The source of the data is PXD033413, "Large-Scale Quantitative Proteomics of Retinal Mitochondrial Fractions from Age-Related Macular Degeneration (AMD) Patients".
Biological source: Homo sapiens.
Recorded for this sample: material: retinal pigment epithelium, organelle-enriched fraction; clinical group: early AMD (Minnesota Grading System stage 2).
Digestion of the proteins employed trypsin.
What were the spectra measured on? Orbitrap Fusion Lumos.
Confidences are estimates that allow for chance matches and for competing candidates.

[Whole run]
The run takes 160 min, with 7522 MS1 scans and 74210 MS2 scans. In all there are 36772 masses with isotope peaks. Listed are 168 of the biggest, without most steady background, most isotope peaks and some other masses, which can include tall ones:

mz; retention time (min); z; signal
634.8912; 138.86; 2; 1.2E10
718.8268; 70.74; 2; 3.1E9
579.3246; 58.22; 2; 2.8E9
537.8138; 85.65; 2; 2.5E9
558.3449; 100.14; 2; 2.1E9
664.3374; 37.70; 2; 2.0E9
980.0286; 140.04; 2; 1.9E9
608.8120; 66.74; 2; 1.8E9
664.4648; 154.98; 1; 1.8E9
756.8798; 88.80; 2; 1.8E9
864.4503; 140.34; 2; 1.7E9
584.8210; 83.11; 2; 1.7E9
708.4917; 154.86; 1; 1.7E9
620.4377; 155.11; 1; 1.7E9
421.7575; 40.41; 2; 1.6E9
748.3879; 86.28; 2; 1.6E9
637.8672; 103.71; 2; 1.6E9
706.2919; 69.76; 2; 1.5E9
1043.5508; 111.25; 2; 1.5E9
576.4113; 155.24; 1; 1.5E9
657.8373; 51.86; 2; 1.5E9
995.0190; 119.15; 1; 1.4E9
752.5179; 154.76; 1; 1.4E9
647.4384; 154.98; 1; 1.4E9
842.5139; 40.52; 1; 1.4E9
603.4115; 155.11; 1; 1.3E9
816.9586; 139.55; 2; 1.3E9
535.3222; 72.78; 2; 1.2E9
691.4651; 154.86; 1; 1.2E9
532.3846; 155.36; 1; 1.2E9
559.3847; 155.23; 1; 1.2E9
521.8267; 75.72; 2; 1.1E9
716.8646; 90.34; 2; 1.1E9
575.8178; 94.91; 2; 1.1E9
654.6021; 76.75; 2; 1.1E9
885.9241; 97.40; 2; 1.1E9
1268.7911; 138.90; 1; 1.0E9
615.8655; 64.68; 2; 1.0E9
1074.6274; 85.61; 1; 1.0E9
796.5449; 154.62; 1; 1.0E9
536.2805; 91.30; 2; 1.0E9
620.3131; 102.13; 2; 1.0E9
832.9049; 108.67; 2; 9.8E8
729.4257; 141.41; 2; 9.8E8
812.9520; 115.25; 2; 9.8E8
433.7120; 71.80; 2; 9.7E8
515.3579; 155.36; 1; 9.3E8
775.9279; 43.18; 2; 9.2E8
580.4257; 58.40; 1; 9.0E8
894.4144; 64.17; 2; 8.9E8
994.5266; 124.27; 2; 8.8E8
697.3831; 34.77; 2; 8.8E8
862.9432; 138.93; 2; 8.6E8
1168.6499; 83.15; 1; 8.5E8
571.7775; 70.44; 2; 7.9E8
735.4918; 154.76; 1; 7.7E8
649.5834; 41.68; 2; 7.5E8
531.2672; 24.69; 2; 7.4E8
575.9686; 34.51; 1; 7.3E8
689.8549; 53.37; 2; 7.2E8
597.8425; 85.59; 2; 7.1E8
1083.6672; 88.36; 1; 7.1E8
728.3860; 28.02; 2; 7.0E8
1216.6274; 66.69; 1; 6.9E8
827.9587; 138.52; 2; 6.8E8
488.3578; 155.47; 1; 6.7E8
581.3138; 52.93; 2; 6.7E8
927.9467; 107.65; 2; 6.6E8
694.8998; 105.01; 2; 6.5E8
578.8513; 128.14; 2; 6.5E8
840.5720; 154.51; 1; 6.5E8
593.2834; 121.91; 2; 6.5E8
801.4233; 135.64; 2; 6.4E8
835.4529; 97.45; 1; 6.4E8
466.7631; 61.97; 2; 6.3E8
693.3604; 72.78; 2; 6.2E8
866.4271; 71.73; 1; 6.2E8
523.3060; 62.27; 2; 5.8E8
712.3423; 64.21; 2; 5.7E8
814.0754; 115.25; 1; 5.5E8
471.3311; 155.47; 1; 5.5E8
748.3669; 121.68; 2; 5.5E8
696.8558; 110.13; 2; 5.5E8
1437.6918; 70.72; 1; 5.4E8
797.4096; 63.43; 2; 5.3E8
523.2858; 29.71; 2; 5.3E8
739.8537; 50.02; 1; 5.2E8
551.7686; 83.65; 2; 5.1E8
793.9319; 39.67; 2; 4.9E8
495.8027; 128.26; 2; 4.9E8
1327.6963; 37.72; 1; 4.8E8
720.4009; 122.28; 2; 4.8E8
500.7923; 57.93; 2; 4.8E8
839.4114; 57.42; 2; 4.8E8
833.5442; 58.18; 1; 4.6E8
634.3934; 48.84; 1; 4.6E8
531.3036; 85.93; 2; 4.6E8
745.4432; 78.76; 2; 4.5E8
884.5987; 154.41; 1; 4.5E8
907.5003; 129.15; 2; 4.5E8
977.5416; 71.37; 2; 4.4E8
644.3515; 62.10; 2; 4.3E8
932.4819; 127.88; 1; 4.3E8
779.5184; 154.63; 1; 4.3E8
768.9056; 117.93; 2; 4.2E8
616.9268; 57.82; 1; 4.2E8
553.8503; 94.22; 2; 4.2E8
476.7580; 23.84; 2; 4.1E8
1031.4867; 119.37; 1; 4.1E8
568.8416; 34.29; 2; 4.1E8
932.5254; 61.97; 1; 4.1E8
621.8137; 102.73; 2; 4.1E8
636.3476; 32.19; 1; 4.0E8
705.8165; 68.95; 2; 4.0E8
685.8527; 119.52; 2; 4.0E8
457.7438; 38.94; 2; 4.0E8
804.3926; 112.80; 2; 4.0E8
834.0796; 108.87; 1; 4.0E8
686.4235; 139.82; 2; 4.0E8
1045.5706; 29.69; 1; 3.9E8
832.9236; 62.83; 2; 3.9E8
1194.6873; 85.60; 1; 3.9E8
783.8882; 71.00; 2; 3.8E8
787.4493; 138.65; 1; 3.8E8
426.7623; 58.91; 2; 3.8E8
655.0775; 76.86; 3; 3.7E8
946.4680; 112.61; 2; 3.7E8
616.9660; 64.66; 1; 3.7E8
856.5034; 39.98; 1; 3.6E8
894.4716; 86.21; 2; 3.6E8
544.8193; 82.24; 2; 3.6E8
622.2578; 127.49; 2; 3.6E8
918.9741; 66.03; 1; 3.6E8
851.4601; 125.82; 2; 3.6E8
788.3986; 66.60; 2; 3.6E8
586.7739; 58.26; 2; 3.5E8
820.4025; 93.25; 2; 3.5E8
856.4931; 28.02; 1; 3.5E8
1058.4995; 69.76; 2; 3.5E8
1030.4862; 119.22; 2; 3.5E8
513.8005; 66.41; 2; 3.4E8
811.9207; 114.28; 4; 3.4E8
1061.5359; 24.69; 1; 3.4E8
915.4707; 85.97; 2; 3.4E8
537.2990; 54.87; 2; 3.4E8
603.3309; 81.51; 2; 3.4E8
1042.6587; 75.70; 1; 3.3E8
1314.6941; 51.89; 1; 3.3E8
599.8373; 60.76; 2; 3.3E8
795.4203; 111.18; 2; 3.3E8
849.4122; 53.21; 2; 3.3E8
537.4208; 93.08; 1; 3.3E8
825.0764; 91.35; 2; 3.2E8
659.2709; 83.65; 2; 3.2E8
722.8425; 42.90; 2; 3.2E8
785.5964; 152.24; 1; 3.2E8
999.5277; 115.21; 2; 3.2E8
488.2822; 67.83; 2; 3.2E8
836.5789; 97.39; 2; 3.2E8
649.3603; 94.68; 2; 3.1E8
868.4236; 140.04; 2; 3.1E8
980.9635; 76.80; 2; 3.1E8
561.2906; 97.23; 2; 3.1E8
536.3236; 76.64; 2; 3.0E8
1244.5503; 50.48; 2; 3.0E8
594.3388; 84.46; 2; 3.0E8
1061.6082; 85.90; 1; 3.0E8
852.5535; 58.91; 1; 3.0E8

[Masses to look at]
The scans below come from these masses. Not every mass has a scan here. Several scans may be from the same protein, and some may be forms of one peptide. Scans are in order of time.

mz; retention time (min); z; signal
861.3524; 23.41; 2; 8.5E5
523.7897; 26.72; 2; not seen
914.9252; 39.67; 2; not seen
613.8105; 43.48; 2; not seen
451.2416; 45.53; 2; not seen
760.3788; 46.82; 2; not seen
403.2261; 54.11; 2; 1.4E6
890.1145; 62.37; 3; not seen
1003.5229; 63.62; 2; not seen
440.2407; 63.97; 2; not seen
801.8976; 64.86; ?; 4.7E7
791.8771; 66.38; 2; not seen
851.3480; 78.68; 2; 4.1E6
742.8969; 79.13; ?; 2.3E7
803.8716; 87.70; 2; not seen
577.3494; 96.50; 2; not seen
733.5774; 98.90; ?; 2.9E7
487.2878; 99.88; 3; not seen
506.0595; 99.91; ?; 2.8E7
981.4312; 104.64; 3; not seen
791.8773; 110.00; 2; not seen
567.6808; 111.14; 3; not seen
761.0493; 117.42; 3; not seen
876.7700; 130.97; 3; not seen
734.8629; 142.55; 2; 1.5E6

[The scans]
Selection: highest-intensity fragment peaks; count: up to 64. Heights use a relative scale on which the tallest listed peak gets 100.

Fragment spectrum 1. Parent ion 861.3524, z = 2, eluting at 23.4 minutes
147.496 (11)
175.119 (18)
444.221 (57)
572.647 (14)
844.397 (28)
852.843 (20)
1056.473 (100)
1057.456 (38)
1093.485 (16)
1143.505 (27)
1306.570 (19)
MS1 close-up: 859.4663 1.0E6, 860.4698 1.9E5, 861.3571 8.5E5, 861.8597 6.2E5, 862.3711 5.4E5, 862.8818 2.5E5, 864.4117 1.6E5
Candidate peptides:
  QDGDYSPDNSAQPGDR (90%)
From: 2-oxoadipate dehydrogenase complex component E1 (DHTKD1, Q96HY7)
Fragment ions: y1+ = 175.12, y4+ = 444.22, y8+ = 844.40, precursor-NH3++ = 852.84, y10+ = 1056.47, y11+ = 1143.51, y12+ = 1306.57

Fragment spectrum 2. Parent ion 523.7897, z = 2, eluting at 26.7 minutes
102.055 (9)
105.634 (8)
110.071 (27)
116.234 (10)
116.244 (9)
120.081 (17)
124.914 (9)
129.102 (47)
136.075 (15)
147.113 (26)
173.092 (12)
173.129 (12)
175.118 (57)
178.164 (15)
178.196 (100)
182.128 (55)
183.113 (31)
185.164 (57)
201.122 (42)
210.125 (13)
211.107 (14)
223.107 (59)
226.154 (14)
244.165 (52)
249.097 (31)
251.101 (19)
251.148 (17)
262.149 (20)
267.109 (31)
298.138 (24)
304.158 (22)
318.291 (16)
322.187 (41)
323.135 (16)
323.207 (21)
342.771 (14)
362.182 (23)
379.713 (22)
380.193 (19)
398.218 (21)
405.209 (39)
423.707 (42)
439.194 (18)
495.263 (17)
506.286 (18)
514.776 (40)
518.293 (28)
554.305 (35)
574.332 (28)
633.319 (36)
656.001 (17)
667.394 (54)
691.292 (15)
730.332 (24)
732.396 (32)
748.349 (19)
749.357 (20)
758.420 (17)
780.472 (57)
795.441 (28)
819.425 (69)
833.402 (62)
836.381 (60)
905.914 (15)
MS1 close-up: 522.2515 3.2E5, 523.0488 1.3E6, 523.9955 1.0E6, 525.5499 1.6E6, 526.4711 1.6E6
Candidate peptides:
  EHIIHLER (95%)
From: Disintegrin and metalloproteinase domain-containing protein 9 (ADAM9, Q13443)
Fragment ions: a1+ = 102.06, Imm-H = 110.07, y1+ = 175.12, b2-H2O+ = 249.10, b2+ = 267.11, y2+ = 304.16, b3-H2O+ = 362.18, b3+ = 380.19, y4+ = 554.31, y5+ = 667.39, y6+ = 780.47

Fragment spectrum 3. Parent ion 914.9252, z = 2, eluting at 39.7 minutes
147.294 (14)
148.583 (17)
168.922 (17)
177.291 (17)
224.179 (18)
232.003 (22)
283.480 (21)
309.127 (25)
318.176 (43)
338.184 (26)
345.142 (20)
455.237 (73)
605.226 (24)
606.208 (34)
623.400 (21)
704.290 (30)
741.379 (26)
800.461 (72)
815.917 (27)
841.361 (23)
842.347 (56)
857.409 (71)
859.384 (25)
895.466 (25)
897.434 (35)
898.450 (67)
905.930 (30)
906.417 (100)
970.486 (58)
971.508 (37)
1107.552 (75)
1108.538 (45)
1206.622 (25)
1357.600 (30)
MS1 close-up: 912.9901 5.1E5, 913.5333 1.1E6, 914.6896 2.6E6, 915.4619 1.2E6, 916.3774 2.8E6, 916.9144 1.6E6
Candidate peptides:
  QDTYDVHLSLSDHGNK (90%)
From: Cadherin-3 (CDH3, P22223)
Fragment ions: internal HGN = 309.13, y3+ = 318.18, internal HLS = 338.18, b3+ = 345.14, y4+ = 455.24, b5-H2O+ = 605.23, b5-NH3+ = 606.21, b6-H2O+ = 704.29, b7-H2O+ = 841.36, y8+ = 857.41, precursor-H2O++ = 905.93, precursor-NH3++ = 906.42, y9+ = 970.49, y10+ = 1107.55, y11+ = 1206.62, b12-NH3+ = 1357.60

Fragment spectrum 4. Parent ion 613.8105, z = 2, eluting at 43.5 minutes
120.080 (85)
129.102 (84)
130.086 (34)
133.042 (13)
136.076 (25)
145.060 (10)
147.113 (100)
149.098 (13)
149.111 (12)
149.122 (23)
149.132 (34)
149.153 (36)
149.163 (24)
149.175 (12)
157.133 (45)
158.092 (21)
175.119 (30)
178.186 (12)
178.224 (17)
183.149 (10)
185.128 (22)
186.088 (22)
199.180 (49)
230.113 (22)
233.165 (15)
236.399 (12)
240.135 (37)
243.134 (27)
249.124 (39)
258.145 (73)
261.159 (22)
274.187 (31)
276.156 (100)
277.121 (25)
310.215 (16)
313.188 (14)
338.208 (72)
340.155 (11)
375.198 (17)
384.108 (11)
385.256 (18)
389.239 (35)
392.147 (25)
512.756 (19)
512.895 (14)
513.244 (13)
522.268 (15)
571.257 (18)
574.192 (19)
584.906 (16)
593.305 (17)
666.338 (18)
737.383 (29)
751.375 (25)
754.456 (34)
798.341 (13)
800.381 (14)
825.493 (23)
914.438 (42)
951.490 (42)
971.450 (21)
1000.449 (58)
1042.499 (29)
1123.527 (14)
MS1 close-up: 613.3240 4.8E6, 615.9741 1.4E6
Candidate peptides:
  ALQYGTAFGNGK (99%)
From: Phospholipid-transporting ATPase IA (ATP8A1, Q9Y2Q0)
Fragment ions: Imm-F = 120.08, y1-H2O+ = 129.10, y1-NH3+ = 130.09, Imm-Y = 136.08, y1+ = 147.11, a2+ = 157.13, b2+ = 185.13, internal GTA = 230.11, b3+ = 313.19, y4+ = 375.20, y10-NH3++ = 513.24, y5+ = 522.27, y6+ = 593.31, y8+ = 751.38, y9+ = 914.44, y10+ = 1042.50

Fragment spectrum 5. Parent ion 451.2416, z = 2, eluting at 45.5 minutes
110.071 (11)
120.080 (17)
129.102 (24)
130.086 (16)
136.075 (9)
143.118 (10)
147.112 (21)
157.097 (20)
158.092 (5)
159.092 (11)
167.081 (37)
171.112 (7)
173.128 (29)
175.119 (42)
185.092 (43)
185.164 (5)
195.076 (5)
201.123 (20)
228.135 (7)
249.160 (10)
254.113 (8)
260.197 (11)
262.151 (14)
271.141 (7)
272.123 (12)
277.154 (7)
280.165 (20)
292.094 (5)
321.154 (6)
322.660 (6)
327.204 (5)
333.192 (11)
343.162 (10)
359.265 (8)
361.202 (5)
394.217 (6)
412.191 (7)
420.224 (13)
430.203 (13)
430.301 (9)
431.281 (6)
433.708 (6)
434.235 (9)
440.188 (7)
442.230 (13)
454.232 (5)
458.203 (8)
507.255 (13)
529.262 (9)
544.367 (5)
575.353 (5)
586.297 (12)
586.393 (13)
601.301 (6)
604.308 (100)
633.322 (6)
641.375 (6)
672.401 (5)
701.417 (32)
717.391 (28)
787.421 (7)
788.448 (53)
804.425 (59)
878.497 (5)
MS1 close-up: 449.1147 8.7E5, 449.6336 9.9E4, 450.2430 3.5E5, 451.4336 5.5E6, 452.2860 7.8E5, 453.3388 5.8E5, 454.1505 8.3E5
Candidate peptides:
  PSLPSSWK (99%)
From: GDH/6PGL endoplasmic bifunctional protein (H6PD, O95479)
Fragment ions: y1-H2O+ = 129.10, y1-NH3+ = 130.09, y1+ = 147.11, a2+ = 157.10, Imm-W = 159.09, b2-H2O+ = 167.08, internal SL-CO = 173.13, b2+ = 185.09, internal SL = 201.12, internal PSS-H2O = 254.11, internal PSS = 272.12, b3-H2O+ = 280.17, y2+ = 333.19, y3+ = 420.22, internal PSSW = 458.20, y4+ = 507.26, y5-H2O+ = 586.30, y5+ = 604.31, y6+ = 717.39, y7+ = 804.43

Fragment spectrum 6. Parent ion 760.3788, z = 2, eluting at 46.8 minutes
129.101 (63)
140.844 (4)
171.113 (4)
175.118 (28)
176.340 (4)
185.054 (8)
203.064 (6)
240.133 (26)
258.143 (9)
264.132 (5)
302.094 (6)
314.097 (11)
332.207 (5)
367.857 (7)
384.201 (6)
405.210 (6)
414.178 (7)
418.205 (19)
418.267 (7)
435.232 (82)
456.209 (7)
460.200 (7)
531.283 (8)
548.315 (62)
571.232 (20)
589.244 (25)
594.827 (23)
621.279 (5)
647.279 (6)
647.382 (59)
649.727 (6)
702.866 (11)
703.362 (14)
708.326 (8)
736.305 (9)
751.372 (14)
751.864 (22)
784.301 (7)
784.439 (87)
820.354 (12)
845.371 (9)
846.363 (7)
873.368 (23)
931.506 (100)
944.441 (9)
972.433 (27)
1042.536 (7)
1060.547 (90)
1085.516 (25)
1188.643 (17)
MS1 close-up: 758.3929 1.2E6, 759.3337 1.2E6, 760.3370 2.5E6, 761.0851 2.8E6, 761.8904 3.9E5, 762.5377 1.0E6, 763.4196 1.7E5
Candidate peptides:
  DSEKEFHVLPYR (99%)
From: Protein odr-4 homolog (ODR4, Q5SWX8)
Fragment ions: y1+ = 175.12, b2-H2O+ = 185.05, b2+ = 203.06, internal EK-H2O = 240.13, internal EK = 258.14, b3-H2O+ = 314.10, internal FHV = 384.20, internal KEF = 405.21, y3-NH3+ = 418.21, y3+ = 435.23, b4+ = 460.20, y4-NH3+ = 531.28, y4+ = 548.32, b5-H2O+ = 571.23, b5+ = 589.24, y9++ = 594.83, y5+ = 647.38, y11++ = 702.87, y11++ iso1 = 703.36, b6+ = 736.31, precursor-H2O++ = 751.37, precursor-NH3++ = 751.86, y6+ = 784.44, a7+ = 845.37, b7+ = 873.37, y7+ = 931.51, a8+ = 944.44, b8+ = 972.43, y8-H2O+ = 1042.54, y8+ = 1060.55, b9+ = 1085.52, y9+ = 1188.64

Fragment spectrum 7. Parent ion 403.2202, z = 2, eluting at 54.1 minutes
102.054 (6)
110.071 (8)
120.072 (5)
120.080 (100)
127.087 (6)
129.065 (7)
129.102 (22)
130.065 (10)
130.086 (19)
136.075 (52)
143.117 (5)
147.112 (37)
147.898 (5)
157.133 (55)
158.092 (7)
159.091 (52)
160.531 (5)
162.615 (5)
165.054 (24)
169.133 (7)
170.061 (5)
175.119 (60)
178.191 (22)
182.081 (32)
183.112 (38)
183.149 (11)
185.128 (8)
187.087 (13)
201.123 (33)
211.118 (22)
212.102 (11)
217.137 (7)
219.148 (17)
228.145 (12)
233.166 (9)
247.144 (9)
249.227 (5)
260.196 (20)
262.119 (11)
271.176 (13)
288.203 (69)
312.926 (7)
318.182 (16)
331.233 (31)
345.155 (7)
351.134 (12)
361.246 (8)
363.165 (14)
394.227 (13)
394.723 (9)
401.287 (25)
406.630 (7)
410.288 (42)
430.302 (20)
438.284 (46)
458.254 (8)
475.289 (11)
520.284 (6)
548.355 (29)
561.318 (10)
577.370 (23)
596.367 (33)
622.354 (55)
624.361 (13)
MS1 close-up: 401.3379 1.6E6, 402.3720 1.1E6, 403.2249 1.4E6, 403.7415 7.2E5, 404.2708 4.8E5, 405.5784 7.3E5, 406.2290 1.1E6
Candidate peptides: no confident match

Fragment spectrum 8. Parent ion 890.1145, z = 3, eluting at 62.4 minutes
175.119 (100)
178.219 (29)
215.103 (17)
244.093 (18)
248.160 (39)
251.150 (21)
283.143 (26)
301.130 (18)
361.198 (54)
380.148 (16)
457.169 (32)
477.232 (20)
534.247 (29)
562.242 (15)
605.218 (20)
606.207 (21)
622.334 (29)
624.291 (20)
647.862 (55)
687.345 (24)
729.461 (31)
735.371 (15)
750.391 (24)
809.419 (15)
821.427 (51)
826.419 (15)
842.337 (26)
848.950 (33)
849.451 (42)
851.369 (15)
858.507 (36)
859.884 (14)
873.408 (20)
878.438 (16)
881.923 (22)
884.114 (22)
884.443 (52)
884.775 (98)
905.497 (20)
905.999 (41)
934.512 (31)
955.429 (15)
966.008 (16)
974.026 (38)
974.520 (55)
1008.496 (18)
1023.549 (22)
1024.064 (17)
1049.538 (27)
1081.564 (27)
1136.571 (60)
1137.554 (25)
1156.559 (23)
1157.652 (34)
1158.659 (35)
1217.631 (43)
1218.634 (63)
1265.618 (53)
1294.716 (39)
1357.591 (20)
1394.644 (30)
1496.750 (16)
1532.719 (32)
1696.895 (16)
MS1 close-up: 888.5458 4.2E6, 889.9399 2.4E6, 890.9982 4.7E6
Relative to scan 3, this peptide measures about 839.49 Da heavier. Shifted by that mass: scan 3's y3+ to 1157.65 (y10+ here), y4+ to 1294.72 (y11+ here), y8+ to 1696.90 (y15+ here).
Candidate peptides:
  QDTYDVHLSLSDHGNKEQLTVIR (90%)
From: Cadherin-3 (CDH3, P22223)
Fragment ions: y1+ = 175.12, b2+ = 244.09, b5-H2O+ = 605.22, b5-NH3+ = 606.21, y11++ = 647.86, y6+ = 729.46, b7-NH3+ = 842.34, y15++ = 848.95, y15++ iso1 = 849.45, y7+ = 858.51, precursor-H2O+++ = 884.11, precursor-NH3+++ = 884.44, precursor-NH3+++ iso1 = 884.78, y16++ = 905.50, y16++ iso1 = 906.00, b8-NH3+ = 955.43, y17++ = 974.03, y17++ iso1 = 974.52, y18++ = 1023.55, y10+ = 1157.65, y10+ iso1 = 1158.66, y11+ = 1294.72, b12-NH3+ = 1357.59, y15+ = 1696.90
Probably co-isolated: VDATEESDLAQQYGVR (2+, m/z 890.92): b2+ = 215.10, y5+ = 622.33, y6+ = 750.39, y7+ = 821.43, y8+ = 934.51, y9+ = 1049.54, y10+ = 1136.57, y12+ = 1394.64

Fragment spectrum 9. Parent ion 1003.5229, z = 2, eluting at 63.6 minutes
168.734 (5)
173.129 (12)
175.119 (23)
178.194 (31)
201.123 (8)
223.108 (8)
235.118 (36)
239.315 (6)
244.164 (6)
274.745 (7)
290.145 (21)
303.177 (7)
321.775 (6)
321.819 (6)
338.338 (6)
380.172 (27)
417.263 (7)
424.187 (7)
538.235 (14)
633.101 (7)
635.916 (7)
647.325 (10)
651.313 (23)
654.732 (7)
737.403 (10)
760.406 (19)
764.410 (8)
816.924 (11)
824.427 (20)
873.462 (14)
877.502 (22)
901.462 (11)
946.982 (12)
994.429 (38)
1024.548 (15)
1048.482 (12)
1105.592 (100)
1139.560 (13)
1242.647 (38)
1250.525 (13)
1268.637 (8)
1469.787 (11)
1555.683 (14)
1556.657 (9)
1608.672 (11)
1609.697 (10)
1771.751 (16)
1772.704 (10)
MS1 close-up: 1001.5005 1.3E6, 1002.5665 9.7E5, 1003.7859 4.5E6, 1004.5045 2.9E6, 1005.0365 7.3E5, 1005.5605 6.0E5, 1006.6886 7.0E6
Candidate peptides:
  IPYYNIHPMPVHLQQR (99%)
From: GDH/6PGL endoplasmic bifunctional protein (H6PD, O95479)
Fragment ions: y1+ = 175.12, y2+ = 303.18, internal PYY = 424.19, b5+ = 651.31, y13++ = 816.92, a7+ = 873.46, y7+ = 877.50, b7+ = 901.46, y15++ = 946.98, y9+ = 1105.59, y10+ = 1242.65, y12+ = 1469.79

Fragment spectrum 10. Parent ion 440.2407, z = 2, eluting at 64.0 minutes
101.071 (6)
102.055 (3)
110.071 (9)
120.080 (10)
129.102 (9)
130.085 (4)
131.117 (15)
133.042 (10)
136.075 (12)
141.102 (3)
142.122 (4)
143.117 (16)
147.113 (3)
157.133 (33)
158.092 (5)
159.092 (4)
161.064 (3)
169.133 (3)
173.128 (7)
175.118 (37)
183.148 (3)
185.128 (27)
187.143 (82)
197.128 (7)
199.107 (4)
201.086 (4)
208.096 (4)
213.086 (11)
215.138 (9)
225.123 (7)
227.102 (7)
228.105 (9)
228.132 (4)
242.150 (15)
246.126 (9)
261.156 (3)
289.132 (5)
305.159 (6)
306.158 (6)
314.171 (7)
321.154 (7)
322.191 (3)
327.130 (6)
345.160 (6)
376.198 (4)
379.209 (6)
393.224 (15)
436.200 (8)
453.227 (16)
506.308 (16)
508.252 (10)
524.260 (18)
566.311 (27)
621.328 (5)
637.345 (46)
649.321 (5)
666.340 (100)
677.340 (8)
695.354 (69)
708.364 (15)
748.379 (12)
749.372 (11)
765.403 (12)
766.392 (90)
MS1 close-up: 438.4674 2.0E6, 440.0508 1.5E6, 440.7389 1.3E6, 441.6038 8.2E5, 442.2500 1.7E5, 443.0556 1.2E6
Candidate peptides:
  IAEIFMR (99%)
From: Peroxisomal 2,4-dienoyl-CoA reductase [(3E)-enoyl-CoA-producing] (DECR2, Q9NUI1)
Fragment ions: Imm-E = 102.06, Imm-F = 120.08, a2+ = 157.13, y1-NH3+ = 158.09, y1+ = 175.12, b2+ = 185.13, y2-NH3+ = 289.13, y2+ = 306.16, b3+ = 314.17, y3-NH3+ = 436.20, y3+ = 453.23, y4+ = 566.31, y5-H2O+ = 677.34, y5+ = 695.35, y6-H2O+ = 748.38, y6+ = 766.39

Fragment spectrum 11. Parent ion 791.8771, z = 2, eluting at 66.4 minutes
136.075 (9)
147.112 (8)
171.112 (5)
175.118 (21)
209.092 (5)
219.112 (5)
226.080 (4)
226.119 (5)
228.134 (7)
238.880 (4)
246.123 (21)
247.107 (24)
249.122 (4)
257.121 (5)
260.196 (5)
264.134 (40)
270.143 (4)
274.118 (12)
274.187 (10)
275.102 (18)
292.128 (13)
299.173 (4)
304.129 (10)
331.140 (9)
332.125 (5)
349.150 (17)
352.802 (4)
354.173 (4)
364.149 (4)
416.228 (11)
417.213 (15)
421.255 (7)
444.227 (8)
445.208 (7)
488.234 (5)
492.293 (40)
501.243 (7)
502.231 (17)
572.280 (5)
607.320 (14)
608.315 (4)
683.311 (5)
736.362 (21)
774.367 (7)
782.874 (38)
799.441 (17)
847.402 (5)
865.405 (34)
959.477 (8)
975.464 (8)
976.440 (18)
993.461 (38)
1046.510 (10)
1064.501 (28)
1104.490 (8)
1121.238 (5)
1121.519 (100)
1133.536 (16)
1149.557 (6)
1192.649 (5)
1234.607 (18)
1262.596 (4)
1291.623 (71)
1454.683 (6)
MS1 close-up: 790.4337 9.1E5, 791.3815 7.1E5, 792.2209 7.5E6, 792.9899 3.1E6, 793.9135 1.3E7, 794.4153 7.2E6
Candidate peptides:
  QYGLGAQEEDAFVR (99%)
From: Peroxisomal membrane protein 11C (PEX11G, Q96HA9)
Fragment ions: Imm-Y = 136.08, internal GL = 171.11, y1+ = 175.12, internal AF = 219.11, internal GLG = 228.13, internal GAQ = 257.12, a2+ = 264.13, b2-H2O+ = 274.12, y2+ = 274.19, b2-NH3+ = 275.10, b2+ = 292.13, internal GLGA = 299.17, b3-H2O+ = 331.14, b3-NH3+ = 332.13, b3+ = 349.15, y3+ = 421.26, b4-H2O+ = 444.23, b4-NH3+ = 445.21, y8-H2O++ = 488.23, y4+ = 492.29, b5-H2O+ = 501.24, b5-NH3+ = 502.23, b6-H2O+ = 572.28, y5+ = 607.32, y6+ = 736.36, precursor-H2O++ = 782.87, b8+ = 847.40, y7+ = 865.41, b9+ = 976.44, y8+ = 993.46, y9+ = 1064.50, y10-NH3+ = 1104.49, y10+ = 1121.52, y11+ = 1234.61, y12+ = 1291.62, y13+ = 1454.68
Probably co-isolated: SSFESSC(cam)PQQWIK (2+, m/z 792.36): y1+ = 147.11, y2+ = 260.20, y6+ = 799.44, y7+ = 959.48, y8+ = 1046.51, y9+ = 1133.54

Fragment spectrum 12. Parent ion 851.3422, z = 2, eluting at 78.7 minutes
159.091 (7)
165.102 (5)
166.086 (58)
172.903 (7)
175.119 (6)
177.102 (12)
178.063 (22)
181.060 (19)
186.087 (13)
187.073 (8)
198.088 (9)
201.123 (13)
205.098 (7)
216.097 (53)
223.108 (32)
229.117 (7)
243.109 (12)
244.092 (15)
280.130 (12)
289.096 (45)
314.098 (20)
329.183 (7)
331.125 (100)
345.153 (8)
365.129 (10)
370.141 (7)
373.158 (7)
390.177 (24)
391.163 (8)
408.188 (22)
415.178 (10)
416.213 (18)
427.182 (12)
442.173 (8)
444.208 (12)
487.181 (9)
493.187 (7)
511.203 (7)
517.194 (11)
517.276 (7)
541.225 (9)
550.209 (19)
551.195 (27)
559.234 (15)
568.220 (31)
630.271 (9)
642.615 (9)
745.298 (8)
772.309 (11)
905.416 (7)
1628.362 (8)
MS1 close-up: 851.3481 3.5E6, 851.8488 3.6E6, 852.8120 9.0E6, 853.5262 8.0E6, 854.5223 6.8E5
Candidate peptides:
  SQDIDADGQGFC(cam)QGGF (99%)
From: Integrin alpha-V (ITGAV, P06756)
Fragment ions: y1+ = 166.09, internal GQ = 186.09, internal DA = 187.07, b2-H2O+ = 198.09, internal DI-CO = 201.12, y2-H2O+ = 205.10, b2+ = 216.10, y2+ = 223.11, internal DI = 229.12, internal GQG = 243.11, internal QD = 244.09, y3+ = 280.13, internal C(cam)Q = 289.10, b3-NH3+ = 314.10, b3+ = 331.13, internal GFC(cam) = 365.13, y4-H2O+ = 390.18, y4-NH3+ = 391.16, y4+ = 408.19, a4+ = 416.21, b4-NH3+ = 427.18, b4+ = 444.21, internal QGFC(cam) = 493.19, b5-H2O+ = 541.23, y5-NH3+ = 551.20, b5+ = 559.23, y5+ = 568.22, b6+ = 630.27, b7+ = 745.30, y7+ = 772.31

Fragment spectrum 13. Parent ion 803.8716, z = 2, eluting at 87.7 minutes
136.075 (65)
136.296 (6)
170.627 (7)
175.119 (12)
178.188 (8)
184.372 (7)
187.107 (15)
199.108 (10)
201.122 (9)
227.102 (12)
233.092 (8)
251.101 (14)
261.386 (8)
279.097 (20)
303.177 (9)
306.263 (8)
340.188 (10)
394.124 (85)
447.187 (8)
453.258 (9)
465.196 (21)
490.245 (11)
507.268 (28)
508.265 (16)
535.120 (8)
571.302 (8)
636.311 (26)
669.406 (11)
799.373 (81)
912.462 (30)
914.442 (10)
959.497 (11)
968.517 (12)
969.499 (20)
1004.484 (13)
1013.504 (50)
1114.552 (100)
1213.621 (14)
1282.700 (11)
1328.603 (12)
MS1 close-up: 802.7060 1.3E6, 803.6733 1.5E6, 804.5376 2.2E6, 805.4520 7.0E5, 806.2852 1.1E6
Candidate peptides:
  YDDVTTLYEGFQR (99%)
From: Long-chain-fatty-acid--CoA ligase 1 (ACSL1, P33121)
Fragment ions: Imm-Y = 136.08, y1+ = 175.12, internal VT = 201.12, a2+ = 251.10, b2+ = 279.10, y2+ = 303.18, b3+ = 394.12, y4-NH3+ = 490.25, y4+ = 507.27, y5+ = 636.31, y6+ = 799.37, y7+ = 912.46, y8+ = 1013.50, y9+ = 1114.55, y10+ = 1213.62

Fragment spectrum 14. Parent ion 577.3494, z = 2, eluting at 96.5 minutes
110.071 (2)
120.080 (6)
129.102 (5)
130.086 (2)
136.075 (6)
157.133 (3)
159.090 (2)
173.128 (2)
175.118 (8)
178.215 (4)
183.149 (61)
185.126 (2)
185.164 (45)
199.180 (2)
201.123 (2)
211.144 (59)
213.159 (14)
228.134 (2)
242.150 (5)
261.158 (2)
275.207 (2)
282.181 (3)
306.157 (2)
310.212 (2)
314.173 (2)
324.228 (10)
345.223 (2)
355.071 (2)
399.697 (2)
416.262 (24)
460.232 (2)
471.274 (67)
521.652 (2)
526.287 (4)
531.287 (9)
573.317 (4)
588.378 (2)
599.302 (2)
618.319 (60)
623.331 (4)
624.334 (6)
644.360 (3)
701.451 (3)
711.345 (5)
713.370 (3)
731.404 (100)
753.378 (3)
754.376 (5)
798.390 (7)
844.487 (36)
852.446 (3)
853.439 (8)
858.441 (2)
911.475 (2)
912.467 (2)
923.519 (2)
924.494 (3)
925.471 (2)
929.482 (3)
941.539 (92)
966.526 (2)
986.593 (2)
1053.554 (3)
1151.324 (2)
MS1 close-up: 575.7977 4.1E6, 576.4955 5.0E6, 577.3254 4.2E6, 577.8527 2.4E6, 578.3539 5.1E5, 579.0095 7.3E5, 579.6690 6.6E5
Candidate peptides:
  VIPLISDAGLR (99%)
From: LETM1 domain-containing protein 1 (LETMD1, Q6P1Q0)
Fragment ions: internal IS-CO = 173.13, y1+ = 175.12, internal IP-CO = 183.15, a2+ = 185.16, internal IS = 201.12, internal IP = 211.14, b2+ = 213.16, internal AGL = 242.15, b3+ = 310.21, internal IPL = 324.23, y3+ = 345.22, y4+ = 416.26, y9++ = 471.27, internal PLISD = 526.29, y5+ = 531.29, y6+ = 618.32, y7+ = 731.40, y8+ = 844.49, y9+ = 941.54

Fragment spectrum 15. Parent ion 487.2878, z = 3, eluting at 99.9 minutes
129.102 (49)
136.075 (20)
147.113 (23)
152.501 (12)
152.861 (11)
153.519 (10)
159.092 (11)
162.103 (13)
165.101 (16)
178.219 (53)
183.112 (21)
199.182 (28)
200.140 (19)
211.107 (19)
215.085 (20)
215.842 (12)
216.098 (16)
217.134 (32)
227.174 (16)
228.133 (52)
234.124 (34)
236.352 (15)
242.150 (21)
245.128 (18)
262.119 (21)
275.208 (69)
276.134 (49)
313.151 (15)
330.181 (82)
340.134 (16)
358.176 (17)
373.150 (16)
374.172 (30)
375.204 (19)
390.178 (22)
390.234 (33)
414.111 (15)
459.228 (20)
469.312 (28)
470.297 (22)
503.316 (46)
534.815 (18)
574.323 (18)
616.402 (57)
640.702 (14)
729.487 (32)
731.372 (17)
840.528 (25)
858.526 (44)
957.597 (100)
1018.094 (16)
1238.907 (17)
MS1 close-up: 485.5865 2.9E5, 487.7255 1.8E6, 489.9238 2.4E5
Candidate peptides:
  NFQVELLLDKLK (95%)
From: Integrin alpha-V (ITGAV, P06756)
Fragment ions: y1-H2O+ = 129.10, y1+ = 147.11, a2+ = 234.12, b2+ = 262.12, b3-NH3+ = 373.15, b3+ = 390.18, y4+ = 503.32, y5+ = 616.40, y6+ = 729.49, b6+ = 731.37

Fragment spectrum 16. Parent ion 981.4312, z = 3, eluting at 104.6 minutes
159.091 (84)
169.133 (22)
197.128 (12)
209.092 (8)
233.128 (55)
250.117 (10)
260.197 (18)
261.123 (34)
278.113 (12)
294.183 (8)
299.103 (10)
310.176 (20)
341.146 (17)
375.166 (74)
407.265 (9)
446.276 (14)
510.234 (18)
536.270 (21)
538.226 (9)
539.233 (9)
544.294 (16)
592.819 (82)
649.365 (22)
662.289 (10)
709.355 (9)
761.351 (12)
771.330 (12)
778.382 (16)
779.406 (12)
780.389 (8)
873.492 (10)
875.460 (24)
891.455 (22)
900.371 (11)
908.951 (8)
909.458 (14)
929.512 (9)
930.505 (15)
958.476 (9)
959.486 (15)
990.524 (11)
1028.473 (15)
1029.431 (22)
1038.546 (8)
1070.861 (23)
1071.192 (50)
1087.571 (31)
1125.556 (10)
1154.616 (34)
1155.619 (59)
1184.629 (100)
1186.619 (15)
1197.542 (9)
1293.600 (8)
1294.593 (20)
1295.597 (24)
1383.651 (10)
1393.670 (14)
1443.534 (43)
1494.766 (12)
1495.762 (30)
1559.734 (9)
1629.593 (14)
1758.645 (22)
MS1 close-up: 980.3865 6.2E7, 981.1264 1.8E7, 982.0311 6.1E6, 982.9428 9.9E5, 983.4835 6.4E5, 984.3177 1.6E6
Candidate peptides:
  KPEDWDEEMD(-h2o)GEWEPPVIQNPEYK (25%)
  KPEDWDEEMDGE(-h2o)WEPPVIQNPEYK (10%)
From: Calreticulin (CALR, P27797), if the peptide is right
Fragment ions (best match): Imm-W = 159.09, internal PPV = 294.18, y2+ = 310.18, internal NPE = 341.15, internal PPVI = 407.27, internal WEPP = 510.23, y4+ = 536.27, y9++ = 544.29, y10++ = 592.82, internal PPVIQN = 649.37, y6-NH3+ = 761.35, b6+ = 771.33, y7+ = 891.46, b7+ = 900.37, y8+ = 990.52, y9+ = 1087.57, y10+ = 1184.63, b12+ = 1443.53, b14+ = 1758.65

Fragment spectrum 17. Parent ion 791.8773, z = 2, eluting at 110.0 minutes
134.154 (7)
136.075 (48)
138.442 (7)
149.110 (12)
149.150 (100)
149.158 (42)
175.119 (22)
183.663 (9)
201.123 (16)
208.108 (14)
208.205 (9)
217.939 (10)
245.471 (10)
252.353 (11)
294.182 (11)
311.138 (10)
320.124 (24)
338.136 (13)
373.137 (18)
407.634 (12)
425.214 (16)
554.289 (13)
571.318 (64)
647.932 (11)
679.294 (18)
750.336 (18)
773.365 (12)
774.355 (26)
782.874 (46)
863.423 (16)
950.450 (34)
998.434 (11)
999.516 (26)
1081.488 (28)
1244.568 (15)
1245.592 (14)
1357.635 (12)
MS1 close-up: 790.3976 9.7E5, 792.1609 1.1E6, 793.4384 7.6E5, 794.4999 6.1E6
Candidate peptides:
  QPIYMSLAGWTC(cam)R (99%)
From: GPI-specific phospholipase A2-like PGAP3 (PGAP3, Q96FM1)
Fragment ions: Imm-Y = 136.08, y1+ = 175.12, b2-H2O+ = 208.11, y5+ = 679.29, y6+ = 750.34, precursor-H2O++ = 782.87, y7+ = 863.42, y8+ = 950.45, y9+ = 1081.49, y10+ = 1244.57, y11+ = 1357.64

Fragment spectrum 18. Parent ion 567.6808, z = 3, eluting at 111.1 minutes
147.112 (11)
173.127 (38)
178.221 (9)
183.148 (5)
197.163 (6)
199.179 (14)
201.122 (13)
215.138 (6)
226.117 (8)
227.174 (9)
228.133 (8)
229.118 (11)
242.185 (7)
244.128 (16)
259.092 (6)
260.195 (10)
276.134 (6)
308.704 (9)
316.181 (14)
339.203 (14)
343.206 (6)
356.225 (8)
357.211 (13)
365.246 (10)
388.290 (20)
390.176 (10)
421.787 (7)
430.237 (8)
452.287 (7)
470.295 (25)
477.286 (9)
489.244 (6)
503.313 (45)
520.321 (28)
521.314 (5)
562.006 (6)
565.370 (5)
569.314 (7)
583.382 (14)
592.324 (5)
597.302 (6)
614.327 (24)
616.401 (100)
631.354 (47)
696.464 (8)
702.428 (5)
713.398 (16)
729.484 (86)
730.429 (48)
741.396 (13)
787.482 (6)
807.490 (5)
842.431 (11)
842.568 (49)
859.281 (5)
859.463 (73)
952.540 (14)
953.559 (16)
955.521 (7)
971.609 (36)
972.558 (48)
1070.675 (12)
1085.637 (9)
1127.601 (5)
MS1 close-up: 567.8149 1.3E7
Compared with scan 15, the neutral mass is about 241.18 Da heavier. The peaks in common include scan 15's y1+, y4+, y5+ and y6+. Shifted by that mass: scan 15's b3+ to 631.35 (b5+ here).
Candidate peptides:
  KLNFQVELLLDKLK (99%)
From: Integrin alpha-V (ITGAV, P06756)
Fragment ions: y1+ = 147.11, internal LL-CO = 199.18, internal VE-CO = 201.12, internal LL = 227.17, internal LN = 228.13, internal VE = 229.12, b2+ = 242.19, internal DK = 244.13, y2+ = 260.20, internal FQ = 276.13, y5++ = 308.70, b5++ = 316.18, b3-NH3+ = 339.20, b3+ = 356.23, internal LDK = 357.21, y6++ = 365.25, y3+ = 388.29, internal NFQ = 390.18, y7++ = 421.79, b7++ = 430.24, internal LLDK = 470.30, internal NFQV = 489.24, y4+ = 503.31, precursor-NH3+++ = 562.01, b5-NH3+ = 614.33, y5+ = 616.40, b5+ = 631.35, a6+ = 702.43, b6-NH3+ = 713.40, y6+ = 729.48, b6+ = 730.43, b7-NH3+ = 842.43, y7+ = 842.57, b7+ = 859.46, b8-NH3+ = 955.52, y8+ = 971.61, y9+ = 1070.68, b9+ = 1085.64

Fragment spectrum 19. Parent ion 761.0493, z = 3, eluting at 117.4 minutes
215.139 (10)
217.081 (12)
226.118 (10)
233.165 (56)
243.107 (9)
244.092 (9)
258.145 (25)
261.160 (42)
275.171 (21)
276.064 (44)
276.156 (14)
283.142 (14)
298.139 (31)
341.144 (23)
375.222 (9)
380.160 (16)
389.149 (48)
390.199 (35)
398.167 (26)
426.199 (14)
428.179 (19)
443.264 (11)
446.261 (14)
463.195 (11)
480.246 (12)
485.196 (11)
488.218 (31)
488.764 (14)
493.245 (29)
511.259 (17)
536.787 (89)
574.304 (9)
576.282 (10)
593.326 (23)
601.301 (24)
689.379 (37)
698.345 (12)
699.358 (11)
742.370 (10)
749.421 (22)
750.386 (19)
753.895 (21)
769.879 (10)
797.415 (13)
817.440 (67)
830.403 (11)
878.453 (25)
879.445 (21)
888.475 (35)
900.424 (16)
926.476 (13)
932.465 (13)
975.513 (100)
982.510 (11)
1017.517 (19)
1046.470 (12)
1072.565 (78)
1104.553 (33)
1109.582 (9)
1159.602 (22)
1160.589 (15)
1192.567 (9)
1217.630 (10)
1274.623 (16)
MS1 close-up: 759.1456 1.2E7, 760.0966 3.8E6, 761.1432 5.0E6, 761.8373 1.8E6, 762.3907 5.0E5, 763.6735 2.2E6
Candidate peptides:
  IFYSITGPGADSPPEGVFAVEK (99%)
From: Cadherin-3 (CDH3, P22223)
Fragment ions: internal IT = 215.14, internal PGA = 226.12, a2+ = 233.17, internal GAD = 244.09, y2-H2O+ = 258.15, b2+ = 261.16, y2+ = 276.16, internal GPGA = 283.14, internal PGAD = 341.14, y3+ = 375.22, internal FYS-H2O = 380.16, internal FYS = 398.17, internal PGADS = 428.18, y4+ = 446.26, internal PPEGV = 480.25, b4-H2O+ = 493.25, b4+ = 511.26, y10++ = 536.79, y5+ = 593.33, internal PEGVFA = 601.30, y7+ = 749.42, y15++ = 750.39, y16-H2O++ = 769.88, y8+ = 878.45, b8+ = 879.45, y9+ = 975.51, y10+ = 1072.57, b11-H2O+ = 1104.55, y11+ = 1159.60, y12+ = 1274.62

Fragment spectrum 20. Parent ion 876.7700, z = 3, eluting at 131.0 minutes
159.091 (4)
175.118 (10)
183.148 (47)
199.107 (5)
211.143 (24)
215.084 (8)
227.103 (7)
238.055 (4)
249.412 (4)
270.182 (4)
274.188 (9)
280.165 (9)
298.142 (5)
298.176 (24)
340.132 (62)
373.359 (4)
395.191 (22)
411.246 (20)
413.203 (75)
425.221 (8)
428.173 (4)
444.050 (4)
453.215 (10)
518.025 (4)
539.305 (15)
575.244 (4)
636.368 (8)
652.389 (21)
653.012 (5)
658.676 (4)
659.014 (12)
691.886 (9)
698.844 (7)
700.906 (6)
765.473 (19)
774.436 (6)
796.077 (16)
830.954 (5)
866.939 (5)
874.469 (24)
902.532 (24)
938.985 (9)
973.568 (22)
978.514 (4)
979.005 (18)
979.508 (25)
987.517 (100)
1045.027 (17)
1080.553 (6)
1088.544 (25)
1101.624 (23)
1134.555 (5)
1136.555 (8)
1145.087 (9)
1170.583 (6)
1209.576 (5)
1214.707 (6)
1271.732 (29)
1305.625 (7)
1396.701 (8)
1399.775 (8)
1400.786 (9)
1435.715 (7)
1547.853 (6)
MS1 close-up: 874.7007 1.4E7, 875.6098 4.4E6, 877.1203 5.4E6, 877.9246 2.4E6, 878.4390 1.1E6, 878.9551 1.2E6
Candidate peptides: no confident match

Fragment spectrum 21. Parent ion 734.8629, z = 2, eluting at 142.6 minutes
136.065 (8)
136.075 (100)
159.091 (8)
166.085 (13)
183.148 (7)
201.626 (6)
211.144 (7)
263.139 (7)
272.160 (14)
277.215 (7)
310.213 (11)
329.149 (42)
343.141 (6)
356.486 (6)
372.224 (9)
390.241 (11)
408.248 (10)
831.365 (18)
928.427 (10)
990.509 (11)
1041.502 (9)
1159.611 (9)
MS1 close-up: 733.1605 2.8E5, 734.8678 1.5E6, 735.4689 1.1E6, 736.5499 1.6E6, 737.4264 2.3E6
Candidate peptides:
  SALLDSDEPLVYF (99%)
From: Long-chain-fatty-acid--CoA ligase 1 (ACSL1, P33121)
Fragment ions: Imm-Y = 136.08, y1+ = 166.09, internal PL-CO = 183.15, internal PL = 211.14, internal VY = 263.14, b3+ = 272.16, internal PLV = 310.21, y2+ = 329.15, b8+ = 831.37, b9+ = 928.43, b10+ = 1041.50

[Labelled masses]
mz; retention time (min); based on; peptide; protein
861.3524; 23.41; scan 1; QDGDYSPDNSAQPGDR; DHTKD1
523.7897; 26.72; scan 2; EHIIHLER; ADAM9
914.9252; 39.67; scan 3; QDTYDVHLSLSDHGNK; CDH3
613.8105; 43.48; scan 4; ALQYGTAFGNGK; ATP8A1
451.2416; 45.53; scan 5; PSLPSSWK; H6PD
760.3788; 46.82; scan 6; DSEKEFHVLPYR; ODR4
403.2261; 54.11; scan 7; no label; -
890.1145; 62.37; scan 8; QDTYDVHLSLSDHGNKEQLTVIR; CDH3
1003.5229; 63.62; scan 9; IPYYNIHPMPVHLQQR; H6PD
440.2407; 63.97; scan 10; IAEIFMR; DECR2
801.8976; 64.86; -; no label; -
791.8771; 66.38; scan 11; QYGLGAQEEDAFVR; PEX11G
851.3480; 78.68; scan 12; SQDIDADGQGFC(cam)QGGF; ITGAV
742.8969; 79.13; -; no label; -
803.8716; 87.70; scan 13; YDDVTTLYEGFQR; ACSL1
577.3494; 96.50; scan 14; VIPLISDAGLR; LETMD1
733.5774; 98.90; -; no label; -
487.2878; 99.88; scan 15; NFQVELLLDKLK; ITGAV
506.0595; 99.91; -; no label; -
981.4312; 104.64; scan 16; KPEDWDEEMD(-h2o)GEWEPPVIQNPEYK (only a guess); CALR, if the peptide is right
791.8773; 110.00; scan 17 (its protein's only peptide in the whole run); QPIYMSLAGWTC(cam)R; PGAP3 (rests on one peptide)
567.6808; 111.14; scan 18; KLNFQVELLLDKLK; ITGAV
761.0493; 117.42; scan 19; IFYSITGPGADSPPEGVFAVEK; CDH3
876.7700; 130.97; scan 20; no label; -
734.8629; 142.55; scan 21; SALLDSDEPLVYF; ACSL1

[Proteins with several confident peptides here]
- Scans 3, 8 and 19: 3 peptides of Cadherin-3 (CDH3, P22223). These scans cover residues 141-162 and 612-634 of its 829 residues.
- Scans 5 and 9: 2 peptides of GDH/6PGL endoplasmic bifunctional protein (H6PD, O95479). These scans cover residues 421-428 and 646-661 of its 791 residues.
- Scans 12, 15 and 18: 3 peptides of Integrin alpha-V (ITGAV, P06756). These scans cover residues 174-189 and 520-533 of its 1048 residues.
- Scans 13 and 21: 2 peptides of Long-chain-fatty-acid--CoA ligase 1 (ACSL1, P33121). These scans cover residues 73-98 of its 698 residues.